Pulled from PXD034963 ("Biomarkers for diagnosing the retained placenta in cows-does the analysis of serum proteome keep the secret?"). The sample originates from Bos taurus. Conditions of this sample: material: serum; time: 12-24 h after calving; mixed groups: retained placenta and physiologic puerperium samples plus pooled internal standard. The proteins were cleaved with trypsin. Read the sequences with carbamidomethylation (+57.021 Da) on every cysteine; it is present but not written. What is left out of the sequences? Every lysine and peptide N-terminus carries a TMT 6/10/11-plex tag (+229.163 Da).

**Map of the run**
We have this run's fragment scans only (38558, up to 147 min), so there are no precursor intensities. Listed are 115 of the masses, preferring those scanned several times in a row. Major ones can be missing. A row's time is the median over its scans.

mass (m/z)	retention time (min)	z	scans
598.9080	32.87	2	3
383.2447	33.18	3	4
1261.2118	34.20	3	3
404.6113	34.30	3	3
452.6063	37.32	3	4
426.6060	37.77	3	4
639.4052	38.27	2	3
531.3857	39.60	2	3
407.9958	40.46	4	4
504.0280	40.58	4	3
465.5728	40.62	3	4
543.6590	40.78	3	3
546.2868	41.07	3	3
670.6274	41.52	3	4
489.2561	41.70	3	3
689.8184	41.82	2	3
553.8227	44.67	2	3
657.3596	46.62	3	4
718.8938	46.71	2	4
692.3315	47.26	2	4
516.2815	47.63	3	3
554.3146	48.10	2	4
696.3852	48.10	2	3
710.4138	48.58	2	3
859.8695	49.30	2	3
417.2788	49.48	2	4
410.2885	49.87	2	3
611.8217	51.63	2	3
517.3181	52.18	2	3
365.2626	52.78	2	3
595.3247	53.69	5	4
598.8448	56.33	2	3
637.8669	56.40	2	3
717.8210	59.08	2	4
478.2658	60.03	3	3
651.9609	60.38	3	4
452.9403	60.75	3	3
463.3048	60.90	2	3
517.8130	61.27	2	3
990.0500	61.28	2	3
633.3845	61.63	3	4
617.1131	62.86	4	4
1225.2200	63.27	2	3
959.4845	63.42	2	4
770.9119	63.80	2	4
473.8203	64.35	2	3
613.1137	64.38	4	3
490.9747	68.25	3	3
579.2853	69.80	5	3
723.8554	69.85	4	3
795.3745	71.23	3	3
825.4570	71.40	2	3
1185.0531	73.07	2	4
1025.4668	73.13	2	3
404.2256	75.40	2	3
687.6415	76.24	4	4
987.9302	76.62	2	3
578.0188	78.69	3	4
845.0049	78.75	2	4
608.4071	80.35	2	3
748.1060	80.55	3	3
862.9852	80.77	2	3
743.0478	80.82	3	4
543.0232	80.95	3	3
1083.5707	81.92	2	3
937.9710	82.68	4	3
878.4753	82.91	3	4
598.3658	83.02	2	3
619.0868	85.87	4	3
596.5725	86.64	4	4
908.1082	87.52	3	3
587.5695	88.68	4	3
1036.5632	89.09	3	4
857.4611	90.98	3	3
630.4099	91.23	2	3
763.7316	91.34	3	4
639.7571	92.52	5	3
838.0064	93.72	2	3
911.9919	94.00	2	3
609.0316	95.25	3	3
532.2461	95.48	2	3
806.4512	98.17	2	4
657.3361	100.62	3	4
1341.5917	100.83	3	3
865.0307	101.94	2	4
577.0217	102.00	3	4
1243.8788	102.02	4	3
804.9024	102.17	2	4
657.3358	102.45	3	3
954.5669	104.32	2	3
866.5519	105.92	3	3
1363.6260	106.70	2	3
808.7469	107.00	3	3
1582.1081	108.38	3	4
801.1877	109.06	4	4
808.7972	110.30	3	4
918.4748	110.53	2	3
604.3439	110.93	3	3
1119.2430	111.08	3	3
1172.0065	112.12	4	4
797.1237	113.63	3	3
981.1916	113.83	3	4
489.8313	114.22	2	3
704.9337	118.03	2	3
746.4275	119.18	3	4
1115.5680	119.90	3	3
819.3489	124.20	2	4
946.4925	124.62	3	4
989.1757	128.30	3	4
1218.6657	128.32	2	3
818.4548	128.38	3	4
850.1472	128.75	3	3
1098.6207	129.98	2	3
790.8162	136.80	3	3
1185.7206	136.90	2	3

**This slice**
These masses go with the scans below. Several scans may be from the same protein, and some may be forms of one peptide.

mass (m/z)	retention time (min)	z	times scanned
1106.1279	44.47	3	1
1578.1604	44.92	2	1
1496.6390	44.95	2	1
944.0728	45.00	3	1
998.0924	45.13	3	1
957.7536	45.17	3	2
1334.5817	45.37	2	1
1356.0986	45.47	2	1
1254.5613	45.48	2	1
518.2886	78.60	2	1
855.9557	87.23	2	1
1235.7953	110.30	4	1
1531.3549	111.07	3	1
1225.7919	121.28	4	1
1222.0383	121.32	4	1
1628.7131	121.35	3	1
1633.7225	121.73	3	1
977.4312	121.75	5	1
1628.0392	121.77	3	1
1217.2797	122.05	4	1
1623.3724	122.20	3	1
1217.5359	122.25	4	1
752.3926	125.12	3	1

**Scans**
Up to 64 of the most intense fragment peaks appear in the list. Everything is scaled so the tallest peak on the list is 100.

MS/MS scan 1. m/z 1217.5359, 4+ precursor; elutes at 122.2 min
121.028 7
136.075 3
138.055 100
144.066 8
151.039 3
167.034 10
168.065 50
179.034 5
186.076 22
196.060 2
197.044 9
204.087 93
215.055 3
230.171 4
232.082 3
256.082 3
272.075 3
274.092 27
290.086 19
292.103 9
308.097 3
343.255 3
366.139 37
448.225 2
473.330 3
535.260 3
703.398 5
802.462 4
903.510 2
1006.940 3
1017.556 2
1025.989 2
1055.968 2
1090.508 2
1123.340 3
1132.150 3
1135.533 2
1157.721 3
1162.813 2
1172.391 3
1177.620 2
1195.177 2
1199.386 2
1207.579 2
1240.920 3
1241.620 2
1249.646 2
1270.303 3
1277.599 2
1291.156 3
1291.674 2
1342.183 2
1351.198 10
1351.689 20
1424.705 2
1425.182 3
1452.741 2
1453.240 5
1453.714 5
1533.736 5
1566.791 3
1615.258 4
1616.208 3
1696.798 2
Fragment matches:
- y3 +WSR, 448.225
- y4 +S, 535.260
- y15, 1696.798
- b1 +L, 343.255
- b4 +SCL, 703.398
- b5 +V, 802.462
- b6 +T, 903.510
- b7 +N, 1017.556
- b12, 1566.791
- y18-H2O^2, 1025.989
- HexNAc fragment, 138.055
- HexNAc fragment, 144.066
- HexNAc-2H2O, 168.065
- HexNAc-H2O, 186.076
- HexNAc, 204.087
- NeuAc-H2O, 274.092
- NeuAc, 292.103
- HexHexNAc, 366.139
- Y0^2, 1249.646
- Y1^2, 1351.198
- Y2^2, 1452.741
- Y3^2, 1533.736
- immonium Y, 136.075
- intact tag, 230.171
- Y1^2 M+1, 1351.689
- Y2^2 M+1, 1453.240
Candidate sequences:
  LSCLVTNLASYDGLNISWSR plus an N-glycan near 2368 Da; its composition is open, taking the precursor as the M+1 isotope peak: good
From: Ig mu chain C region (A0A3Q1M032)

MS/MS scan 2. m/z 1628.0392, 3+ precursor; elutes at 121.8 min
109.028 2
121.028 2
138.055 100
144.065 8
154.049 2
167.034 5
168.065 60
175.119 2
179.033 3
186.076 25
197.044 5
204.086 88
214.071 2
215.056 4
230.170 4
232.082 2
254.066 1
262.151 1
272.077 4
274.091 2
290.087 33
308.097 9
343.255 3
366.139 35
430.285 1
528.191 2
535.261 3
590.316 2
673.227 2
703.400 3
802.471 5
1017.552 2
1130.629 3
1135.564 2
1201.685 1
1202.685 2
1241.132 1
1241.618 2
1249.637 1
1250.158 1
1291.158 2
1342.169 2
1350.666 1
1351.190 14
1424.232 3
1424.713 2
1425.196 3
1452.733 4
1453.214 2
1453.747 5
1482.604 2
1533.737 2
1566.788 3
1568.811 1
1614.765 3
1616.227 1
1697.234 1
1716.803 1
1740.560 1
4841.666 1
Fragment matches:
- y1 +R, 175.119
- y2 +S, 262.151
- y4 +SW, 535.261
- b1 +L, 343.255
- b2 +S, 430.285
- b3 +C, 590.316
- b4 +L, 703.400
- b5 +V, 802.471
- b7 +TN, 1017.552
- b8 +L, 1130.629
- b9 +A, 1201.685
- b12 +SYD, 1566.788
- y12-H2O, 1350.666
- HexNAc fragment, 138.055
- HexNAc fragment, 144.065
- HexNAc-2H2O, 168.065
- HexNAc-H2O, 186.076
- HexNAc, 204.086
- NeuGc-H2O, 290.087
- NeuGc, 308.097
- HexHexNAc, 366.139
- Hex2HexNAc, 528.191
- Y0^2, 1249.637
- Y1^2, 1351.190
- Y1+Fuc^2, 1424.232
- Y2^2, 1452.733
- Y3^2, 1533.737
- Y4^2, 1614.765
- intact tag, 230.170
- b9 M+1, 1202.685
Candidate sequences:
  LSCLVTNLASYDGLN[Glycan:HexNAc4Hex5Fuc1NeuGc2]ISWSR picked at isotope +1: good
From: Ig mu chain C region (A0A3Q1M032)

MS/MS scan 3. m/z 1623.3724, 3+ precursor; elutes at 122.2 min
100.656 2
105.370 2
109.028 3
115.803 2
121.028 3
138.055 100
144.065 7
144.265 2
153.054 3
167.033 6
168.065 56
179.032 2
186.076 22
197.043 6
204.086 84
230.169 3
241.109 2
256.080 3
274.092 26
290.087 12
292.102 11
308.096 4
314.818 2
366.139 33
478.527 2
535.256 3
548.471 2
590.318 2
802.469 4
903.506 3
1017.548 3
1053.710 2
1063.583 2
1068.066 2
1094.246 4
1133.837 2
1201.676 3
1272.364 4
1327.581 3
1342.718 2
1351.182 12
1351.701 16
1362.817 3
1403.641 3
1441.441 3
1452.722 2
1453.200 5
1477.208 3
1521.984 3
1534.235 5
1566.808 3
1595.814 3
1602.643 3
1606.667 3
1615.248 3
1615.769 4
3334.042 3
Fragment matches:
- y4, 535.256
- b3 +LSC, 590.318
- b5 +LV, 802.469
- b6 +T, 903.506
- b7 +N, 1017.548
- b9 +LA, 1201.676
- b12 +SYD, 1566.808
- HexNAc fragment, 138.055
- HexNAc fragment, 144.065
- HexNAc-2H2O, 168.065
- HexNAc-H2O, 186.076
- HexNAc, 204.086
- NeuAc-H2O, 274.092
- NeuAc, 292.102
- HexHexNAc, 366.139
- Y1^2, 1351.182
- Y2^2, 1452.722
- intact tag, 230.169
Candidate sequences:
  LSCLVTNLASYDGLNISWSR carrying about 2368 Da of N-glycan of unsettled composition, taking the precursor as the M+2 isotope peak: good
From: Ig mu chain C region (A0A3Q1M032)

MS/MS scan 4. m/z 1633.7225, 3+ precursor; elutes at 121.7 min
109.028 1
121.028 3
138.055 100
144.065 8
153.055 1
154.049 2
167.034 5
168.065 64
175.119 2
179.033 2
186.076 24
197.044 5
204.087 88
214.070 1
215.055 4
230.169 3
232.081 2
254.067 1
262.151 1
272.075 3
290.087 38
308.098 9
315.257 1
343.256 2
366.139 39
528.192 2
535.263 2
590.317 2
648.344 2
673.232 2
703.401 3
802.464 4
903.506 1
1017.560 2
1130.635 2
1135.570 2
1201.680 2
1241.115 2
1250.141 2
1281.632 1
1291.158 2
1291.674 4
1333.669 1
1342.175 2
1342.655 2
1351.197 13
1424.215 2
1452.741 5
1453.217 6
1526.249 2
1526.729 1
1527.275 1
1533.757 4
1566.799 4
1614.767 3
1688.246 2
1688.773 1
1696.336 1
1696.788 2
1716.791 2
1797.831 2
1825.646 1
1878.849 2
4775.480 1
Fragment matches:
- y1 +R, 175.119
- y2 +S, 262.151
- y4 +SW, 535.263
- y5 +I, 648.344
- b1 +L, 343.256
- b3 +SC, 590.317
- b4 +L, 703.401
- b5 +V, 802.464
- b6 +T, 903.506
- b7 +N, 1017.560
- b8 +L, 1130.635
- b9 +A, 1201.680
- b12 +SYD, 1566.799
- a1, 315.257
- HexNAc fragment, 138.055
- HexNAc fragment, 144.065
- HexNAc-2H2O, 168.065
- HexNAc-H2O, 186.076
- HexNAc, 204.087
- NeuGc-H2O, 290.087
- NeuGc, 308.098
- HexHexNAc, 366.139
- Hex2HexNAc, 528.192
- Y1^2, 1351.197
- Y1+Fuc^2, 1424.215
- Y2^2, 1452.741
- Y3^2, 1533.757
- Y4^2, 1614.767
- intact tag, 230.169
Candidate sequences:
  LSCLVTNLASYDGLN[Glycan:HexNAc4Hex7Fuc1NeuGc1]ISWSR picked at isotope +1: good
From: Ig mu chain C region (A0A3Q1M032)

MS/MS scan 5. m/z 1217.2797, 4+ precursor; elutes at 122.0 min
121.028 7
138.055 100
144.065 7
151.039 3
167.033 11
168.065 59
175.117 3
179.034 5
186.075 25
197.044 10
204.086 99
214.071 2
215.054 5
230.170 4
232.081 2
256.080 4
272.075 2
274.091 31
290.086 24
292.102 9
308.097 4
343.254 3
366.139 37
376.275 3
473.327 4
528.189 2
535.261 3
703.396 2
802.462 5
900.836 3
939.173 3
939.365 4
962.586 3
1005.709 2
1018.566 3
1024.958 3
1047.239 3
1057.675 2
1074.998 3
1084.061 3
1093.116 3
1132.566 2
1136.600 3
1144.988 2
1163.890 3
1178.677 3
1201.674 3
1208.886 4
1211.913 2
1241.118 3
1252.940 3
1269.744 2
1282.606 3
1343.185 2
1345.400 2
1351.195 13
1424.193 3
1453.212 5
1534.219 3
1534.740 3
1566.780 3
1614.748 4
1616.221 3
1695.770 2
Fragment matches: none made
Candidate sequences: unknown

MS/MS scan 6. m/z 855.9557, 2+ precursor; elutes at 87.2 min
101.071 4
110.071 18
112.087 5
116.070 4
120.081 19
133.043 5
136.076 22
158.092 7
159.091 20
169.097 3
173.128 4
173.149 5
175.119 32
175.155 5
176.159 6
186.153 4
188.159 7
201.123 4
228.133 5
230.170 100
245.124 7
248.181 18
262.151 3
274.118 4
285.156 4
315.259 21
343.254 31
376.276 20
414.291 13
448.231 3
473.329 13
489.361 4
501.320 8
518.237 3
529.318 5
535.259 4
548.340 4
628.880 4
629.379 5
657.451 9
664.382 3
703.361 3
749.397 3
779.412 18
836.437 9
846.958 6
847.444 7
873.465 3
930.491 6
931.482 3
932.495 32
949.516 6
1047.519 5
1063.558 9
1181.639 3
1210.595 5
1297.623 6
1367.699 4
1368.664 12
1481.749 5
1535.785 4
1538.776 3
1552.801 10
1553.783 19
Fragment matches:
- y1 +R, 175.119
- y2 +S, 262.151
- y3 +W, 448.231
- y4 +S, 535.259
- y8, 932.495
- y9 +D, 1047.519
- y10 +Y, 1210.595
- y11 +S, 1297.623
- y12 +A, 1368.664
- b1 +L, 343.254
- b2 +A, 414.291
- b3 +S, 501.320
- b4 +Y, 664.382
- b5 +D, 779.412
- b6 +G, 836.437
- b7 +L, 949.516
- b8 +N, 1063.558
- y1-NH3, 158.092
- y2-NH3, 245.124
- y4-NH3, 518.237
- a1, 315.259
- a3, 473.329
- p-H2O^2, 846.958
- p-NH3^2, 847.444
- int(IS-CO), 173.128
- int(IS), 201.123
- int(LN), 228.133
- int(SW), 274.118
- int(GLN), 285.156
- immonium R-NH3, 112.087
- immonium Y, 136.076
- immonium W, 159.091
- intact tag, 230.170
Candidate sequences:
  LASYDGLNISWSR: firm
From: Ig mu chain C region (A0A3Q1M032)

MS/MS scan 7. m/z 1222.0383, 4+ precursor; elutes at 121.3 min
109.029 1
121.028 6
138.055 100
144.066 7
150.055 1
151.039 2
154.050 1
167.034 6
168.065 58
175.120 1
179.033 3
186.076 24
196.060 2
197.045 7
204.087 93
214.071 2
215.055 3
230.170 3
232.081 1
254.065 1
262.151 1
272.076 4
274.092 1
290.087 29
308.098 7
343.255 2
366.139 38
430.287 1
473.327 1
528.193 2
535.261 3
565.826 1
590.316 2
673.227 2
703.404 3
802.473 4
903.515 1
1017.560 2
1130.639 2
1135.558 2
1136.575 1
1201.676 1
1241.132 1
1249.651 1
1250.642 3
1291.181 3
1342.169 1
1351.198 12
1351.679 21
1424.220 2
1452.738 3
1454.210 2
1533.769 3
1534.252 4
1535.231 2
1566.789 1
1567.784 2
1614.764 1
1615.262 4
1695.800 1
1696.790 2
Fragment matches:
- y1 +R, 175.120
- y2 +S, 262.151
- y4 +SW, 535.261
- b1 +L, 343.255
- b2 +S, 430.287
- b3 +C, 590.316
- b4 +L, 703.404
- b5 +V, 802.473
- b6 +T, 903.515
- b7 +N, 1017.560
- b8 +L, 1130.639
- b9 +A, 1201.676
- b12 +SYD, 1566.789
- HexNAc fragment, 138.055
- HexNAc fragment, 144.066
- HexNAc-2H2O, 168.065
- HexNAc-H2O, 186.076
- HexNAc, 204.087
- HexHexNAc, 366.139
- Hex2HexNAc, 528.193
- Y0^2, 1249.651
- Y1^2, 1351.198
- Y1+Fuc^2, 1424.220
- Y2^2, 1452.738
- Y3^2, 1533.769
- Y4^2, 1614.764
- Y5^2, 1695.800
- intact tag, 230.170
- b12 M+1, 1567.784
- Y4^2 M+1, 1615.262
Candidate sequences:
  LSCLVTNLASYDGLNISWSR carrying about 2385 Da of N-glycan of unsettled composition, taking the precursor as the M+2 isotope peak: good
From: Ig mu chain C region (A0A3Q1M032)

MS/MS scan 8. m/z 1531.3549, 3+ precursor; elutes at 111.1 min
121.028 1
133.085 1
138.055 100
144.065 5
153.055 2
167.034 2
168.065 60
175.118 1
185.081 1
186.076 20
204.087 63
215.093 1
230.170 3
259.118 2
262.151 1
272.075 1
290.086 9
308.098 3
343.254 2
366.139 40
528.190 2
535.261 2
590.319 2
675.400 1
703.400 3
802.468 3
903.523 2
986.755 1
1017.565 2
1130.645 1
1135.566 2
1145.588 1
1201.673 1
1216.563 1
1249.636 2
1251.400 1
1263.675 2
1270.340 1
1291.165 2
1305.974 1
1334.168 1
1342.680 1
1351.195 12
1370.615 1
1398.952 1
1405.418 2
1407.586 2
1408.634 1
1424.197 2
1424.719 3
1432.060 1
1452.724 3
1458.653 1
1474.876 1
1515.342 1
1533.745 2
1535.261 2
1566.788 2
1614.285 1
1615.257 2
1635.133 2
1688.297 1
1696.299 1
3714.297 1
Fragment matches:
- y1 +R, 175.118
- y2 +S, 262.151
- y4 +SW, 535.261
- b1 +L, 343.254
- b3 +SC, 590.319
- b4 +L, 703.400
- b5 +V, 802.468
- b6 +T, 903.523
- b7 +N, 1017.565
- b8 +L, 1130.645
- b9 +A, 1201.673
- b12 +SYD, 1566.788
- HexNAc fragment, 138.055
- HexNAc fragment, 144.065
- HexNAc-2H2O, 168.065
- HexNAc-H2O, 186.076
- HexNAc, 204.087
- HexHexNAc, 366.139
- Hex2HexNAc, 528.190
- Y0^2, 1249.636
- Y1^2, 1351.195
- Y1+Fuc^2, 1424.197
- Y2^2, 1452.724
- Y3^2, 1533.745
- intact tag, 230.170
Candidate sequences:
  LSCLVTNLASYDGLNISWSR plus an N-glycan near 2093 Da; its composition is open, taking the precursor as the M+1 isotope peak: good
From: Ig mu chain C region (A0A3Q1M032)

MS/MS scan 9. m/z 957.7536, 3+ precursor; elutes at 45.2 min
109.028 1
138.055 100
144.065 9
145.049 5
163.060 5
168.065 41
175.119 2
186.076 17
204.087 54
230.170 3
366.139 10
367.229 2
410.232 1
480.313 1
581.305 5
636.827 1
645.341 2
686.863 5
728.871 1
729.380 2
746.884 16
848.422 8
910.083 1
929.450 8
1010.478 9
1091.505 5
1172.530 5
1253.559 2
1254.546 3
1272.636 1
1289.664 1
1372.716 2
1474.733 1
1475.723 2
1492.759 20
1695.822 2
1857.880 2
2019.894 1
Fragment matches:
- y1 +R, 175.119
- y5, 581.305
- b1 +H, 367.229
- b2 +L, 480.313
- HexNAc fragment, 138.055
- HexNAc fragment, 144.065
- HexNAc-2H2O, 168.065
- HexNAc-H2O, 186.076
- HexNAc, 204.087
- HexHexNAc, 366.139
- Y0^2, 645.341
- Y1^2, 746.884
- Y2^2, 848.422
- Y3^2, 929.450
- Y4^2, 1010.478
- Y5^2, 1091.505
- Y0, 1289.664
- Y1, 1492.759
- Y2, 1695.822
- Y3, 1857.880
- intact tag, 230.170
Candidate sequences:
  HLN[Glycan:HexNAc3Hex6]DTFSAR: good
From: Ig mu chain C region (A0A3Q1M032)

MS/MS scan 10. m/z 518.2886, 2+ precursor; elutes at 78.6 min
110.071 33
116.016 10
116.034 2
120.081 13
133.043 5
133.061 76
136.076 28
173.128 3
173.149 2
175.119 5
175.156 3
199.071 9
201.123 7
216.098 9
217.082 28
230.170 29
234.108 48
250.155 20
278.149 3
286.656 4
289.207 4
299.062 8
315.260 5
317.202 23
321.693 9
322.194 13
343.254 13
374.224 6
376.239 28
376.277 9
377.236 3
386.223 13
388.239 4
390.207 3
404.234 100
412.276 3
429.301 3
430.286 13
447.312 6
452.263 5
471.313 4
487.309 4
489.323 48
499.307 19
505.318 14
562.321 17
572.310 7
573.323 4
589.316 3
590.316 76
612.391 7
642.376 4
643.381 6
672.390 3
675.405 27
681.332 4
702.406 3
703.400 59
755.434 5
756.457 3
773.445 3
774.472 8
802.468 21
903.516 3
Fragment matches:
- y1 +N, 133.061
- y2 +T, 234.108
- b1 +L, 343.254
- b2 +S, 430.286
- b3 +C, 590.316
- b4 +L, 703.400
- b5 +V, 802.468
- b6 +T, 903.516
- y1-NH3, 116.034
- y2-H2O, 216.098
- y2-NH3, 217.082
- b2-H2O, 412.276
- b3-H2O, 572.310
- a1, 315.260
- a3, 562.321
- a4, 675.405
- a5, 774.472
- immonium C(cam), 133.043
- intact tag, 230.170
Candidate sequences:
  LSCLVTN: firm
From: Ig mu chain C region (A0A3Q1M032)

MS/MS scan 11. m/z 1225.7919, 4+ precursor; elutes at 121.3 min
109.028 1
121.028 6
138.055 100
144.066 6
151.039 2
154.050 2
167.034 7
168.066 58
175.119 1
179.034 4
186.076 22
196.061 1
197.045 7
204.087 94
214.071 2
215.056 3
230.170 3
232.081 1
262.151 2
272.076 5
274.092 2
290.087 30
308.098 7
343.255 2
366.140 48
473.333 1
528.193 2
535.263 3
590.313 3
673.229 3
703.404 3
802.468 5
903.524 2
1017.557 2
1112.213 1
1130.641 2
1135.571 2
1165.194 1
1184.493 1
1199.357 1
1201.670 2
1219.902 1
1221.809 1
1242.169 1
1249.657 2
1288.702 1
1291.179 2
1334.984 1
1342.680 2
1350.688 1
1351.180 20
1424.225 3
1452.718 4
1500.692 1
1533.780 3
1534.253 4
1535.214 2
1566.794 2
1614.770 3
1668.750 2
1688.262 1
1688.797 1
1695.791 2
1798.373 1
Fragment matches:
- y1 +R, 175.119
- y2 +S, 262.151
- y4 +SW, 535.263
- b1 +L, 343.255
- b3 +SC, 590.313
- b4 +L, 703.404
- b5 +V, 802.468
- b6 +T, 903.524
- b7 +N, 1017.557
- b8 +L, 1130.641
- b9 +A, 1201.670
- b10 +S, 1288.702
- b12 +YD, 1566.794
- HexNAc fragment, 138.055
- HexNAc fragment, 144.066
- HexNAc-2H2O, 168.066
- HexNAc-H2O, 186.076
- HexNAc, 204.087
- NeuGc-H2O, 290.087
- NeuGc, 308.098
- HexHexNAc, 366.140
- Hex2HexNAc, 528.193
- Y0^2, 1249.657
- Y1^2, 1351.180
- Y1+Fuc^2, 1424.225
- Y2^2, 1452.718
- Y3^2, 1533.780
- Y4^2, 1614.770
- Y5^2, 1695.791
- intact tag, 230.170
Candidate sequences:
  LSCLVTNLASYDGLN[Glycan:HexNAc4Hex7Fuc1NeuGc1]ISWSR picked at isotope +2: good
From: Ig mu chain C region (A0A3Q1M032)

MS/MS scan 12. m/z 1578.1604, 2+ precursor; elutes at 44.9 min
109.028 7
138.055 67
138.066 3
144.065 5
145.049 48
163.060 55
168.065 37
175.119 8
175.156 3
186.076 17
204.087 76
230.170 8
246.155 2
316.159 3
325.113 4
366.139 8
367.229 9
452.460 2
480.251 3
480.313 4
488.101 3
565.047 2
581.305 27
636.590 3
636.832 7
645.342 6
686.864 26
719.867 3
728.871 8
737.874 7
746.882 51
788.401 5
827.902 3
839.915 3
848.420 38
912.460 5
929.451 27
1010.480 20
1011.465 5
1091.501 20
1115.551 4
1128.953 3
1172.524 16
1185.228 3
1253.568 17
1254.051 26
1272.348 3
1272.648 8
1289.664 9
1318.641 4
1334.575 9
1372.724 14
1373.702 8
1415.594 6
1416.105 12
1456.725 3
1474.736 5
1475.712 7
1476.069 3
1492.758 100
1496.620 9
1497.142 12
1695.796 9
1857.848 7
Fragment matches:
- y1 +R, 175.119
- y2 +A, 246.155
- y4 +FS, 480.251
- y5 +T, 581.305
- b1 +H, 367.229
- b2 +L, 480.313
- b8, 1115.551
- y3-NH3, 316.159
- HexNAc fragment, 138.055
- HexNAc fragment, 144.065
- HexNAc-2H2O, 168.065
- HexNAc-H2O, 186.076
- HexNAc, 204.087
- HexHexNAc, 366.139
- Y0^2, 645.342
- Y1^2, 746.882
- Y2^2, 848.420
- Y3^2, 929.451
- Y4^2, 1010.480
- Y5^2, 1091.501
- Y0, 1289.664
- Y1, 1492.758
- intact tag, 230.170
Candidate sequences:
  HLN[Glycan:HexNAc2Hex9]DTFSAR picked at isotope +1: good
From: Ig mu chain C region (A0A3Q1M032)

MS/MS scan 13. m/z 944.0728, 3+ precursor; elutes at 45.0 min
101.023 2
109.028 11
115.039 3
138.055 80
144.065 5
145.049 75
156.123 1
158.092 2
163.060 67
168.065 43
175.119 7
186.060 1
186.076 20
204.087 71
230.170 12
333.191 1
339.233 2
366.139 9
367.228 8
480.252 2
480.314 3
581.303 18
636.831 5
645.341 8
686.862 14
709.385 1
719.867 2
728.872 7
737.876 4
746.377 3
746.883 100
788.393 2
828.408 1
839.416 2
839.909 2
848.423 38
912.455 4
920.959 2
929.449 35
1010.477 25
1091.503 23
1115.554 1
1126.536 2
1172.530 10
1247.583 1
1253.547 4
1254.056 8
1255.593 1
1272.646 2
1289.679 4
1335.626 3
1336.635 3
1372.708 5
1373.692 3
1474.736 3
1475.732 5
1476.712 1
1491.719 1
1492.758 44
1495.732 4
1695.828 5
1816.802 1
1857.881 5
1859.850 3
Fragment matches:
- y1 +R, 175.119
- y3 +SA, 333.191
- y4 +F, 480.252
- y5 +T, 581.303
- b1 +H, 367.228
- b2 +L, 480.314
- b4 +ND, 709.385
- b8, 1115.554
- y1-NH3, 158.092
- a1, 339.233
- HexNAc fragment, 138.055
- HexNAc fragment, 144.065
- HexNAc-2H2O, 168.065
- HexNAc-H2O, 186.076
- HexNAc, 204.087
- HexHexNAc, 366.139
- Y0^2, 645.341
- Y1^2, 746.883
- Y2^2, 848.423
- Y3^2, 929.449
- Y4^2, 1010.477
- Y5^2, 1091.503
- Y0, 1289.679
- Y1, 1492.758
- Y2, 1695.828
- Y3, 1857.881
- intact tag, 230.170
Candidate sequences:
  HLN[Glycan:HexNAc2Hex7]DTFSAR: good
From: Ig mu chain C region (A0A3Q1M032)

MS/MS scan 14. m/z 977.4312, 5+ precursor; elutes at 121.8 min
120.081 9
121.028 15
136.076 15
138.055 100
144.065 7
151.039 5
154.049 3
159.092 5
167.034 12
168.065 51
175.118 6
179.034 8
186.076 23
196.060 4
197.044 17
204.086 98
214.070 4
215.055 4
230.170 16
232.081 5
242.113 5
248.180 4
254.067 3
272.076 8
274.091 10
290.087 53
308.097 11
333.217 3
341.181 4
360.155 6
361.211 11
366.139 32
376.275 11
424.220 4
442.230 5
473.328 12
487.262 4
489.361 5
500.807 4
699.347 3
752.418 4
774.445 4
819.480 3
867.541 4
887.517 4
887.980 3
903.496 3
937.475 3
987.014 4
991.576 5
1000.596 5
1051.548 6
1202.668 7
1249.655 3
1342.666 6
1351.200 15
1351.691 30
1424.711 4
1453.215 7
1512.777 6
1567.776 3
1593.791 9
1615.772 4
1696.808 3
Fragment matches: none made
Candidate sequences: no peptide assigned

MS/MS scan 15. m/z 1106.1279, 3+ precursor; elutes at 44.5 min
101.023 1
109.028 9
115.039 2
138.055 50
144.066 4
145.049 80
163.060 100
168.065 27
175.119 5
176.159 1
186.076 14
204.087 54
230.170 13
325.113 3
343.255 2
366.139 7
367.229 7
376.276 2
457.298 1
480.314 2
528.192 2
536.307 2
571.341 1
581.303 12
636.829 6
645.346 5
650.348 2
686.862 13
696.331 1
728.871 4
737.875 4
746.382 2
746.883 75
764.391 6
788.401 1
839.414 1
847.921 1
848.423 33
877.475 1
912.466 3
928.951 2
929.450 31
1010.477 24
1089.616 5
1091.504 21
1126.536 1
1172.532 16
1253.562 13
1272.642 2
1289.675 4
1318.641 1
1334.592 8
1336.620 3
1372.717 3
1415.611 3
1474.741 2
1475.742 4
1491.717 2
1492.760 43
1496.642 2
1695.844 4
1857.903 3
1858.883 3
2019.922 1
Fragment matches:
- y1 +R, 175.119
- y5, 581.303
- y6 +D, 696.331
- b1 +H, 367.229
- b2 +L, 480.314
- HexNAc fragment, 138.055
- HexNAc fragment, 144.066
- HexNAc-2H2O, 168.065
- HexNAc-H2O, 186.076
- HexNAc, 204.087
- HexHexNAc, 366.139
- Hex2HexNAc, 528.192
- Y0^2, 645.346
- Y1^2, 746.883
- Y2^2, 848.423
- Y3^2, 929.450
- Y4^2, 1010.477
- Y5^2, 1091.504
- Y0, 1289.675
- Y1, 1492.760
- Y2, 1695.844
- Y3, 1857.903
- intact tag, 230.170
Candidate sequences:
  HLN[Glycan:HexNAc2Hex10]DTFSAR: good
From: Ig mu chain C region (A0A3Q1M032)

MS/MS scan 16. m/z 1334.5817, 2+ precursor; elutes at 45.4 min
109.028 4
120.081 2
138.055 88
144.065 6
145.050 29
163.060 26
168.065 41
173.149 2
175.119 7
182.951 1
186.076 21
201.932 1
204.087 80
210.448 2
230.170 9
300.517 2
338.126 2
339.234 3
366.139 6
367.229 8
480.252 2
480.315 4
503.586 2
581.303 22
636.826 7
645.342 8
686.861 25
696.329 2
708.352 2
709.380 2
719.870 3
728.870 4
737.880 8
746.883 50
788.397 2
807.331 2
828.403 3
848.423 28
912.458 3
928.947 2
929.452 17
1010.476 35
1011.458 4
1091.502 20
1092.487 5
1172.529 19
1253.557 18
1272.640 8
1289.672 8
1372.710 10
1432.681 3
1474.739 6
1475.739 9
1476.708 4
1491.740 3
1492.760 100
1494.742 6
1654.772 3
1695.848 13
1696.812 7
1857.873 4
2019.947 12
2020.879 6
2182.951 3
Fragment matches:
- y1 +R, 175.119
- y4 +FSA, 480.252
- y5 +T, 581.303
- y6 +D, 696.329
- b1 +H, 367.229
- b2 +L, 480.315
- b4 +ND, 709.380
- a1, 339.234
- HexNAc fragment, 138.055
- HexNAc fragment, 144.065
- HexNAc-2H2O, 168.065
- HexNAc-H2O, 186.076
- HexNAc, 204.087
- HexHexNAc, 366.139
- Y0^2, 645.342
- Y1^2, 746.883
- Y2^2, 848.423
- Y3^2, 929.452
- Y4^2, 1010.476
- Y5^2, 1091.502
- Y0, 1289.672
- Y1, 1492.760
- Y2, 1695.848
- Y3, 1857.873
- Y4, 2019.947
- immonium F, 120.081
- intact tag, 230.170
Candidate sequences:
  HLN[Glycan:HexNAc2Hex6]DTFSAR: good
From: Ig mu chain C region (A0A3Q1M032)

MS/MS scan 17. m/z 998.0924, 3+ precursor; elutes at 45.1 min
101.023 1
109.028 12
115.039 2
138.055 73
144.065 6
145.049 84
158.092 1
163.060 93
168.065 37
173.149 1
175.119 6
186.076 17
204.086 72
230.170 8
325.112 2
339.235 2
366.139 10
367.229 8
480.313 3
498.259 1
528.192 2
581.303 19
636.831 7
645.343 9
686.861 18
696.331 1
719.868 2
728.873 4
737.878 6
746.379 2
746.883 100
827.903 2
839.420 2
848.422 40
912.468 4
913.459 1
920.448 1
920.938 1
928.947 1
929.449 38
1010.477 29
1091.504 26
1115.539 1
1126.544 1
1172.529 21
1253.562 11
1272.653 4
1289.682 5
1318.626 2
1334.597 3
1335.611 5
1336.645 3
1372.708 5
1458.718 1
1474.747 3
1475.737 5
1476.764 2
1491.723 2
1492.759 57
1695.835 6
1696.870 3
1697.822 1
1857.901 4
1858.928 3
Fragment matches:
- y1 +R, 175.119
- y5, 581.303
- y6 +D, 696.331
- b1 +H, 367.229
- b2 +L, 480.313
- y1-NH3, 158.092
- a1, 339.235
- HexNAc fragment, 138.055
- HexNAc fragment, 144.065
- HexNAc-2H2O, 168.065
- HexNAc-H2O, 186.076
- HexNAc, 204.086
- HexHexNAc, 366.139
- Y1^3, 498.259
- Hex2HexNAc, 528.192
- Y0^2, 645.343
- Y1^2, 746.883
- Y2^2, 848.422
- Y3^2, 929.449
- Y4^2, 1010.477
- Y5^2, 1091.504
- Y0, 1289.682
- Y1, 1492.759
- Y2, 1695.835
- Y3, 1857.901
- intact tag, 230.170
Candidate sequences:
  HLN[Glycan:HexNAc2Hex8]DTFSAR: good
From: Ig mu chain C region (A0A3Q1M032)

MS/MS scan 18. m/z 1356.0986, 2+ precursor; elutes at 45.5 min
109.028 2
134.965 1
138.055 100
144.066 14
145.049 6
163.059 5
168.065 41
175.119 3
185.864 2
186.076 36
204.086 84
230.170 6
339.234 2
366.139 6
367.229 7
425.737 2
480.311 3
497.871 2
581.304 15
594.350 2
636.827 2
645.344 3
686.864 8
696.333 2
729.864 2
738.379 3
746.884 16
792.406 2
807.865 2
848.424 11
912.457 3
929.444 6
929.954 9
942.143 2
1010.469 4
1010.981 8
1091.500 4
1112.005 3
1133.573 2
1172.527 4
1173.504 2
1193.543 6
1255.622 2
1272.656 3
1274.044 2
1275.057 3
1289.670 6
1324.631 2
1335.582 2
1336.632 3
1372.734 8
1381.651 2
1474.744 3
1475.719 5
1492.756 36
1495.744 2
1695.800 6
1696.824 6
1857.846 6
Fragment matches:
- y1 +R, 175.119
- y5, 581.304
- y6 +D, 696.333
- b1 +H, 367.229
- b2 +L, 480.311
- b3 +N, 594.350
- a1, 339.234
- HexNAc fragment, 138.055
- HexNAc fragment, 144.066
- HexNAc-2H2O, 168.065
- HexNAc-H2O, 186.076
- HexNAc, 204.086
- HexHexNAc, 366.139
- Y0^2, 645.344
- Y1^2, 746.884
- Y2^2, 848.424
- Y3^2, 929.444
- Y4^2, 1010.469
- Y5^2, 1091.500
- Y0, 1289.670
- Y1, 1492.756
- intact tag, 230.170
Candidate sequences:
  HLN[Glycan:HexNAc3Hex5]DTFSAR picked at isotope +2: good
From: Ig mu chain C region (A0A3Q1M032)

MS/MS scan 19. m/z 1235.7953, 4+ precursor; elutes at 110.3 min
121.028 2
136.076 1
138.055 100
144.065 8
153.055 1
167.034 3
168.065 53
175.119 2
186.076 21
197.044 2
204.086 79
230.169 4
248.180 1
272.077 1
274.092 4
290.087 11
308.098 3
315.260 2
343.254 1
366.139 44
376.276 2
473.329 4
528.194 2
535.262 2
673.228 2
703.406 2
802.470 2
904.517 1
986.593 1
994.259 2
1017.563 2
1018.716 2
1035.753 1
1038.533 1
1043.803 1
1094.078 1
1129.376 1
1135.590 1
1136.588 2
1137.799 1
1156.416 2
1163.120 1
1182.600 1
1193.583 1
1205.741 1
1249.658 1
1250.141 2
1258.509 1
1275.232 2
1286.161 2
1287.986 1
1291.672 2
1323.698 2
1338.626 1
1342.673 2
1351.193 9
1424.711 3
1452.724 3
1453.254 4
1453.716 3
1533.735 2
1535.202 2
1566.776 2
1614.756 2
Fragment matches:
- y1 +R, 175.119
- y4 +SWS, 535.262
- b1 +L, 343.254
- b4 +SCL, 703.406
- b5 +V, 802.470
- b7 +TN, 1017.563
- a1, 315.260
- HexNAc fragment, 138.055
- HexNAc fragment, 144.065
- HexNAc-2H2O, 168.065
- HexNAc-H2O, 186.076
- HexNAc, 204.086
- HexHexNAc, 366.139
- Hex2HexNAc, 528.194
- Y0^2, 1249.658
- Y1^2, 1351.193
- Y2^2, 1452.724
- Y3^2, 1533.735
- immonium Y, 136.076
- intact tag, 230.169
Candidate sequences:
  LSCLVTNLASYDGLNISWSR, glycosylated (about 2442 Da of glycan, composition uncertain): good
From: Ig mu chain C region (A0A3Q1M032)

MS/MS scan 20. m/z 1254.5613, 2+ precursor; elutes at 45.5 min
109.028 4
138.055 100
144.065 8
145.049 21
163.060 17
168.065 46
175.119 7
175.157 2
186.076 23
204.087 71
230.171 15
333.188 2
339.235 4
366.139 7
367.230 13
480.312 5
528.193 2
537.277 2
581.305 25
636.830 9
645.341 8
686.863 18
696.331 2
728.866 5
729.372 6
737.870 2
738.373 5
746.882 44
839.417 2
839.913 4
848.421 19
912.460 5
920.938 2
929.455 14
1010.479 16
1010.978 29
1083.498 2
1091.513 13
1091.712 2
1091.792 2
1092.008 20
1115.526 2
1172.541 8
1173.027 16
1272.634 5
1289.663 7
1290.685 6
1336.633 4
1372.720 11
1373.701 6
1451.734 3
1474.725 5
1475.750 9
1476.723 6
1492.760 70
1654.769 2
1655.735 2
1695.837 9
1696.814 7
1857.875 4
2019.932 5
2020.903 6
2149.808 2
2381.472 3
Fragment matches:
- y1 +R, 175.119
- y3 +SA, 333.188
- y5 +TF, 581.305
- y6 +D, 696.331
- b1 +H, 367.230
- b2 +L, 480.312
- a1, 339.235
- HexNAc fragment, 138.055
- HexNAc fragment, 144.065
- HexNAc-2H2O, 168.065
- HexNAc-H2O, 186.076
- HexNAc, 204.087
- HexHexNAc, 366.139
- Hex2HexNAc, 528.193
- Y0^2, 645.341
- Y1^2, 746.882
- Y2^2, 848.421
- Y3^2, 929.455
- Y4^2, 1010.479
- Y1, 1492.760
- Y2, 1695.837
- Y4, 2019.932
- intact tag, 230.171
- Y4^2 M+1, 1010.978
Candidate sequences:
  HLN[Glycan:HexNAc2Hex5]DTFSAR picked at isotope +2: good
From: Ig mu chain C region (A0A3Q1M032)

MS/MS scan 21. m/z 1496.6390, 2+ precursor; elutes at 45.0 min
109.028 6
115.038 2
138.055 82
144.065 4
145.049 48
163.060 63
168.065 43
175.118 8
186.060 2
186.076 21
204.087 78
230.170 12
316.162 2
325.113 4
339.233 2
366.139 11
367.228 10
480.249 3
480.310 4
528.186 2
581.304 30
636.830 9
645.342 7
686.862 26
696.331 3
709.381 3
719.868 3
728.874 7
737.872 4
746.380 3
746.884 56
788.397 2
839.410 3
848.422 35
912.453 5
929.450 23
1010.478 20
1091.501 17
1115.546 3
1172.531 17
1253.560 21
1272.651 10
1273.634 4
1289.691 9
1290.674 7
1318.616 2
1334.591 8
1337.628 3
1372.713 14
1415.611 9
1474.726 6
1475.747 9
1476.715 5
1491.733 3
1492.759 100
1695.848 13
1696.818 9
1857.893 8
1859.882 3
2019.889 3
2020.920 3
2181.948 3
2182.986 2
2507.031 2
Fragment matches:
- y1 +R, 175.118
- y4 +FSA, 480.249
- y5 +T, 581.304
- y6 +D, 696.331
- b1 +H, 367.228
- b2 +L, 480.310
- b4 +ND, 709.381
- y3-NH3, 316.162
- a1, 339.233
- HexNAc fragment, 138.055
- HexNAc fragment, 144.065
- HexNAc-2H2O, 168.065
- HexNAc-H2O, 186.076
- HexNAc, 204.087
- HexHexNAc, 366.139
- Hex2HexNAc, 528.186
- Y0^2, 645.342
- Y1^2, 746.884
- Y2^2, 848.422
- Y3^2, 929.450
- Y4^2, 1010.478
- Y5^2, 1091.501
- Y0, 1289.691
- Y1, 1492.759
- Y2, 1695.848
- Y3, 1857.893
- intact tag, 230.170
Candidate sequences:
  HLN[Glycan:HexNAc2Hex8]DTFSAR: good
From: Ig mu chain C region (A0A3Q1M032)

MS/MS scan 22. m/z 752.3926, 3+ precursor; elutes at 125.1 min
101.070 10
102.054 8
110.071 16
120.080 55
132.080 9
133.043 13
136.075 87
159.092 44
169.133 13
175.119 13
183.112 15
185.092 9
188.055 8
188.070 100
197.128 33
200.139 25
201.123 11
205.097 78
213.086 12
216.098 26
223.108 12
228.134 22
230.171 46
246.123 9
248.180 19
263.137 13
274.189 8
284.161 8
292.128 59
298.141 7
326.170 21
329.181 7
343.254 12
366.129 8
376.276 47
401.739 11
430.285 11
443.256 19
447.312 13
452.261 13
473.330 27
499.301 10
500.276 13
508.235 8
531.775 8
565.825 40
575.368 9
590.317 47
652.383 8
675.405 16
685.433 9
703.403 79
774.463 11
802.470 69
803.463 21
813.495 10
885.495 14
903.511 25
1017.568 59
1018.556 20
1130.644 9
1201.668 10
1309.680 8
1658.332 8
Relative to scan 10, this peptide measures about 1219.59 Da heavier. The peaks in common include scan 10's b1, b2, b3, b4, b5 and b6.
Fragment matches:
- y1 +W, 205.097
- y2 +S, 292.128
- b1 +L, 343.254
- b2 +S, 430.285
- b3 +C, 590.317
- b4 +L, 703.403
- b5 +V, 802.470
- b6 +T, 903.511
- b7 +N, 1017.568
- b8 +L, 1130.644
- b9 +A, 1201.668
- b6-H2O, 885.495
- a4, 675.405
- int(VT-H2O), 183.112
- int(NL-CO), 200.139
- int(VT), 201.123
- int(TN), 216.098
- int(NL), 228.134
- int(TNL), 329.181
- int(SYD), 366.129
- immonium C(cam), 133.043
- immonium Y, 136.075
- immonium W, 159.092
- intact tag, 230.171
Candidate sequences:
  LSCLVTNLASYDGLNISW: firm
From: Ig mu chain C region (A0A3Q1M032)

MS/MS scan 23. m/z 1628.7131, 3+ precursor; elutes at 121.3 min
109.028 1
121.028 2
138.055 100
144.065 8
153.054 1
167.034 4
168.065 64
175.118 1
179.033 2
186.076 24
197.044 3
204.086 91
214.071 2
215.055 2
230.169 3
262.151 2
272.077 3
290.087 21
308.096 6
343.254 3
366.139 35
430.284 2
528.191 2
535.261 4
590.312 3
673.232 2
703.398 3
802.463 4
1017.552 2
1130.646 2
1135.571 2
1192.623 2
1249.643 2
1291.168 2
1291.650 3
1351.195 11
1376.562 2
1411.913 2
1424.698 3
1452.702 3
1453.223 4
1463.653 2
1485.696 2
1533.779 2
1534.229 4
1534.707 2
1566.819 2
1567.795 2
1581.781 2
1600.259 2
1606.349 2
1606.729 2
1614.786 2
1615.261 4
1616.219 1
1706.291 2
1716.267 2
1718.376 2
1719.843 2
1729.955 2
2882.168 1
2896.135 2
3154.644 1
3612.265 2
Fragment matches:
- y1 +R, 175.118
- y2 +S, 262.151
- y4 +SW, 535.261
- b1 +L, 343.254
- b2 +S, 430.284
- b3 +C, 590.312
- b4 +L, 703.398
- b5 +V, 802.463
- b7 +TN, 1017.552
- b8 +L, 1130.646
- b12, 1566.819
- HexNAc fragment, 138.055
- HexNAc fragment, 144.065
- HexNAc-2H2O, 168.065
- HexNAc-H2O, 186.076
- HexNAc, 204.086
- HexHexNAc, 366.139
- Hex2HexNAc, 528.191
- Y0^2, 1249.643
- Y1^2, 1351.195
- Y2^2, 1452.702
- Y4^2, 1614.786
- intact tag, 230.169
Candidate sequences:
  LSCLVTNLASYDGLNISWSR carrying about 2385 Da of N-glycan of unsettled composition, taking the precursor as the M+1 isotope peak: good
From: Ig mu chain C region (A0A3Q1M032)

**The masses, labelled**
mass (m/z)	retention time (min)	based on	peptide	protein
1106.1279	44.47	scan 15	HLN[Glycan:HexNAc2Hex10]DTFSAR	Ig mu chain C region (A0A3Q1M032)
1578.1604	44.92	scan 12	HLN[Glycan:HexNAc2Hex9]DTFSAR picked at isotope +1	Ig mu chain C region (A0A3Q1M032)
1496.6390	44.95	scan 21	HLN[Glycan:HexNAc2Hex8]DTFSAR	Ig mu chain C region (A0A3Q1M032)
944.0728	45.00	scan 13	HLN[Glycan:HexNAc2Hex7]DTFSAR	Ig mu chain C region (A0A3Q1M032)
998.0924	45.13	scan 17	HLN[Glycan:HexNAc2Hex8]DTFSAR	Ig mu chain C region (A0A3Q1M032)
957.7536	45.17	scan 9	HLN[Glycan:HexNAc3Hex6]DTFSAR	Ig mu chain C region (A0A3Q1M032)
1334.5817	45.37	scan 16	HLN[Glycan:HexNAc2Hex6]DTFSAR	Ig mu chain C region (A0A3Q1M032)
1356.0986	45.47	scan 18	HLN[Glycan:HexNAc3Hex5]DTFSAR picked at isotope +2	Ig mu chain C region (A0A3Q1M032)
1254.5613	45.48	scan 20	HLN[Glycan:HexNAc2Hex5]DTFSAR picked at isotope +2	Ig mu chain C region (A0A3Q1M032)
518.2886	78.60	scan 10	LSCLVTN	Ig mu chain C region (A0A3Q1M032)
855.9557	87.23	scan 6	LASYDGLNISWSR	Ig mu chain C region (A0A3Q1M032)
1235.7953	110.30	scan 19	LSCLVTNLASYDGLNISWSR carrying about 2442 Da of N-glycan of unsettled composition	Ig mu chain C region (A0A3Q1M032)
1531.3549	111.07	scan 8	LSCLVTNLASYDGLNISWSR with an N-glycan of about 2093 Da, composition not settled, taking the precursor as the M+1 isotope peak	Ig mu chain C region (A0A3Q1M032)
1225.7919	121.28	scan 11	LSCLVTNLASYDGLN[Glycan:HexNAc4Hex7Fuc1NeuGc1]ISWSR picked at isotope +2	Ig mu chain C region (A0A3Q1M032)
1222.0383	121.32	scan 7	LSCLVTNLASYDGLNISWSR, glycosylated (about 2385 Da of glycan, composition uncertain), taking the precursor as the M+2 isotope peak	Ig mu chain C region (A0A3Q1M032)
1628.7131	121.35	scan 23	LSCLVTNLASYDGLNISWSR, glycosylated (about 2385 Da of glycan, composition uncertain), taking the precursor as the M+1 isotope peak	Ig mu chain C region (A0A3Q1M032)
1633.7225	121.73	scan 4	LSCLVTNLASYDGLN[Glycan:HexNAc4Hex7Fuc1NeuGc1]ISWSR picked at isotope +1	Ig mu chain C region (A0A3Q1M032)
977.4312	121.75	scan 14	unknown	-
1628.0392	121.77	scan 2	LSCLVTNLASYDGLN[Glycan:HexNAc4Hex5Fuc1NeuGc2]ISWSR picked at isotope +1	Ig mu chain C region (A0A3Q1M032)
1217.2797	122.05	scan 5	unknown	-
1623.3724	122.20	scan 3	LSCLVTNLASYDGLNISWSR with an N-glycan of about 2368 Da, composition not settled, taking the precursor as the M+2 isotope peak	Ig mu chain C region (A0A3Q1M032)
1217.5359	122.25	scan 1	LSCLVTNLASYDGLNISWSR carrying about 2368 Da of N-glycan of unsettled composition, taking the precursor as the M+1 isotope peak	Ig mu chain C region (A0A3Q1M032)
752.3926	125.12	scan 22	LSCLVTNLASYDGLNISW	Ig mu chain C region (A0A3Q1M032)

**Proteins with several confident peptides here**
- Scans 1, 2, 3, 4, 6, 7, 8, 9, 10, 11, 12, 13, 15, 16, 17, 18, 19, 20, 21, 22 and 23: 5 peptides of Ig mu chain C region (A0A3Q1M032). These scans cover residues 293-312 and 327-335 of its 503 residues.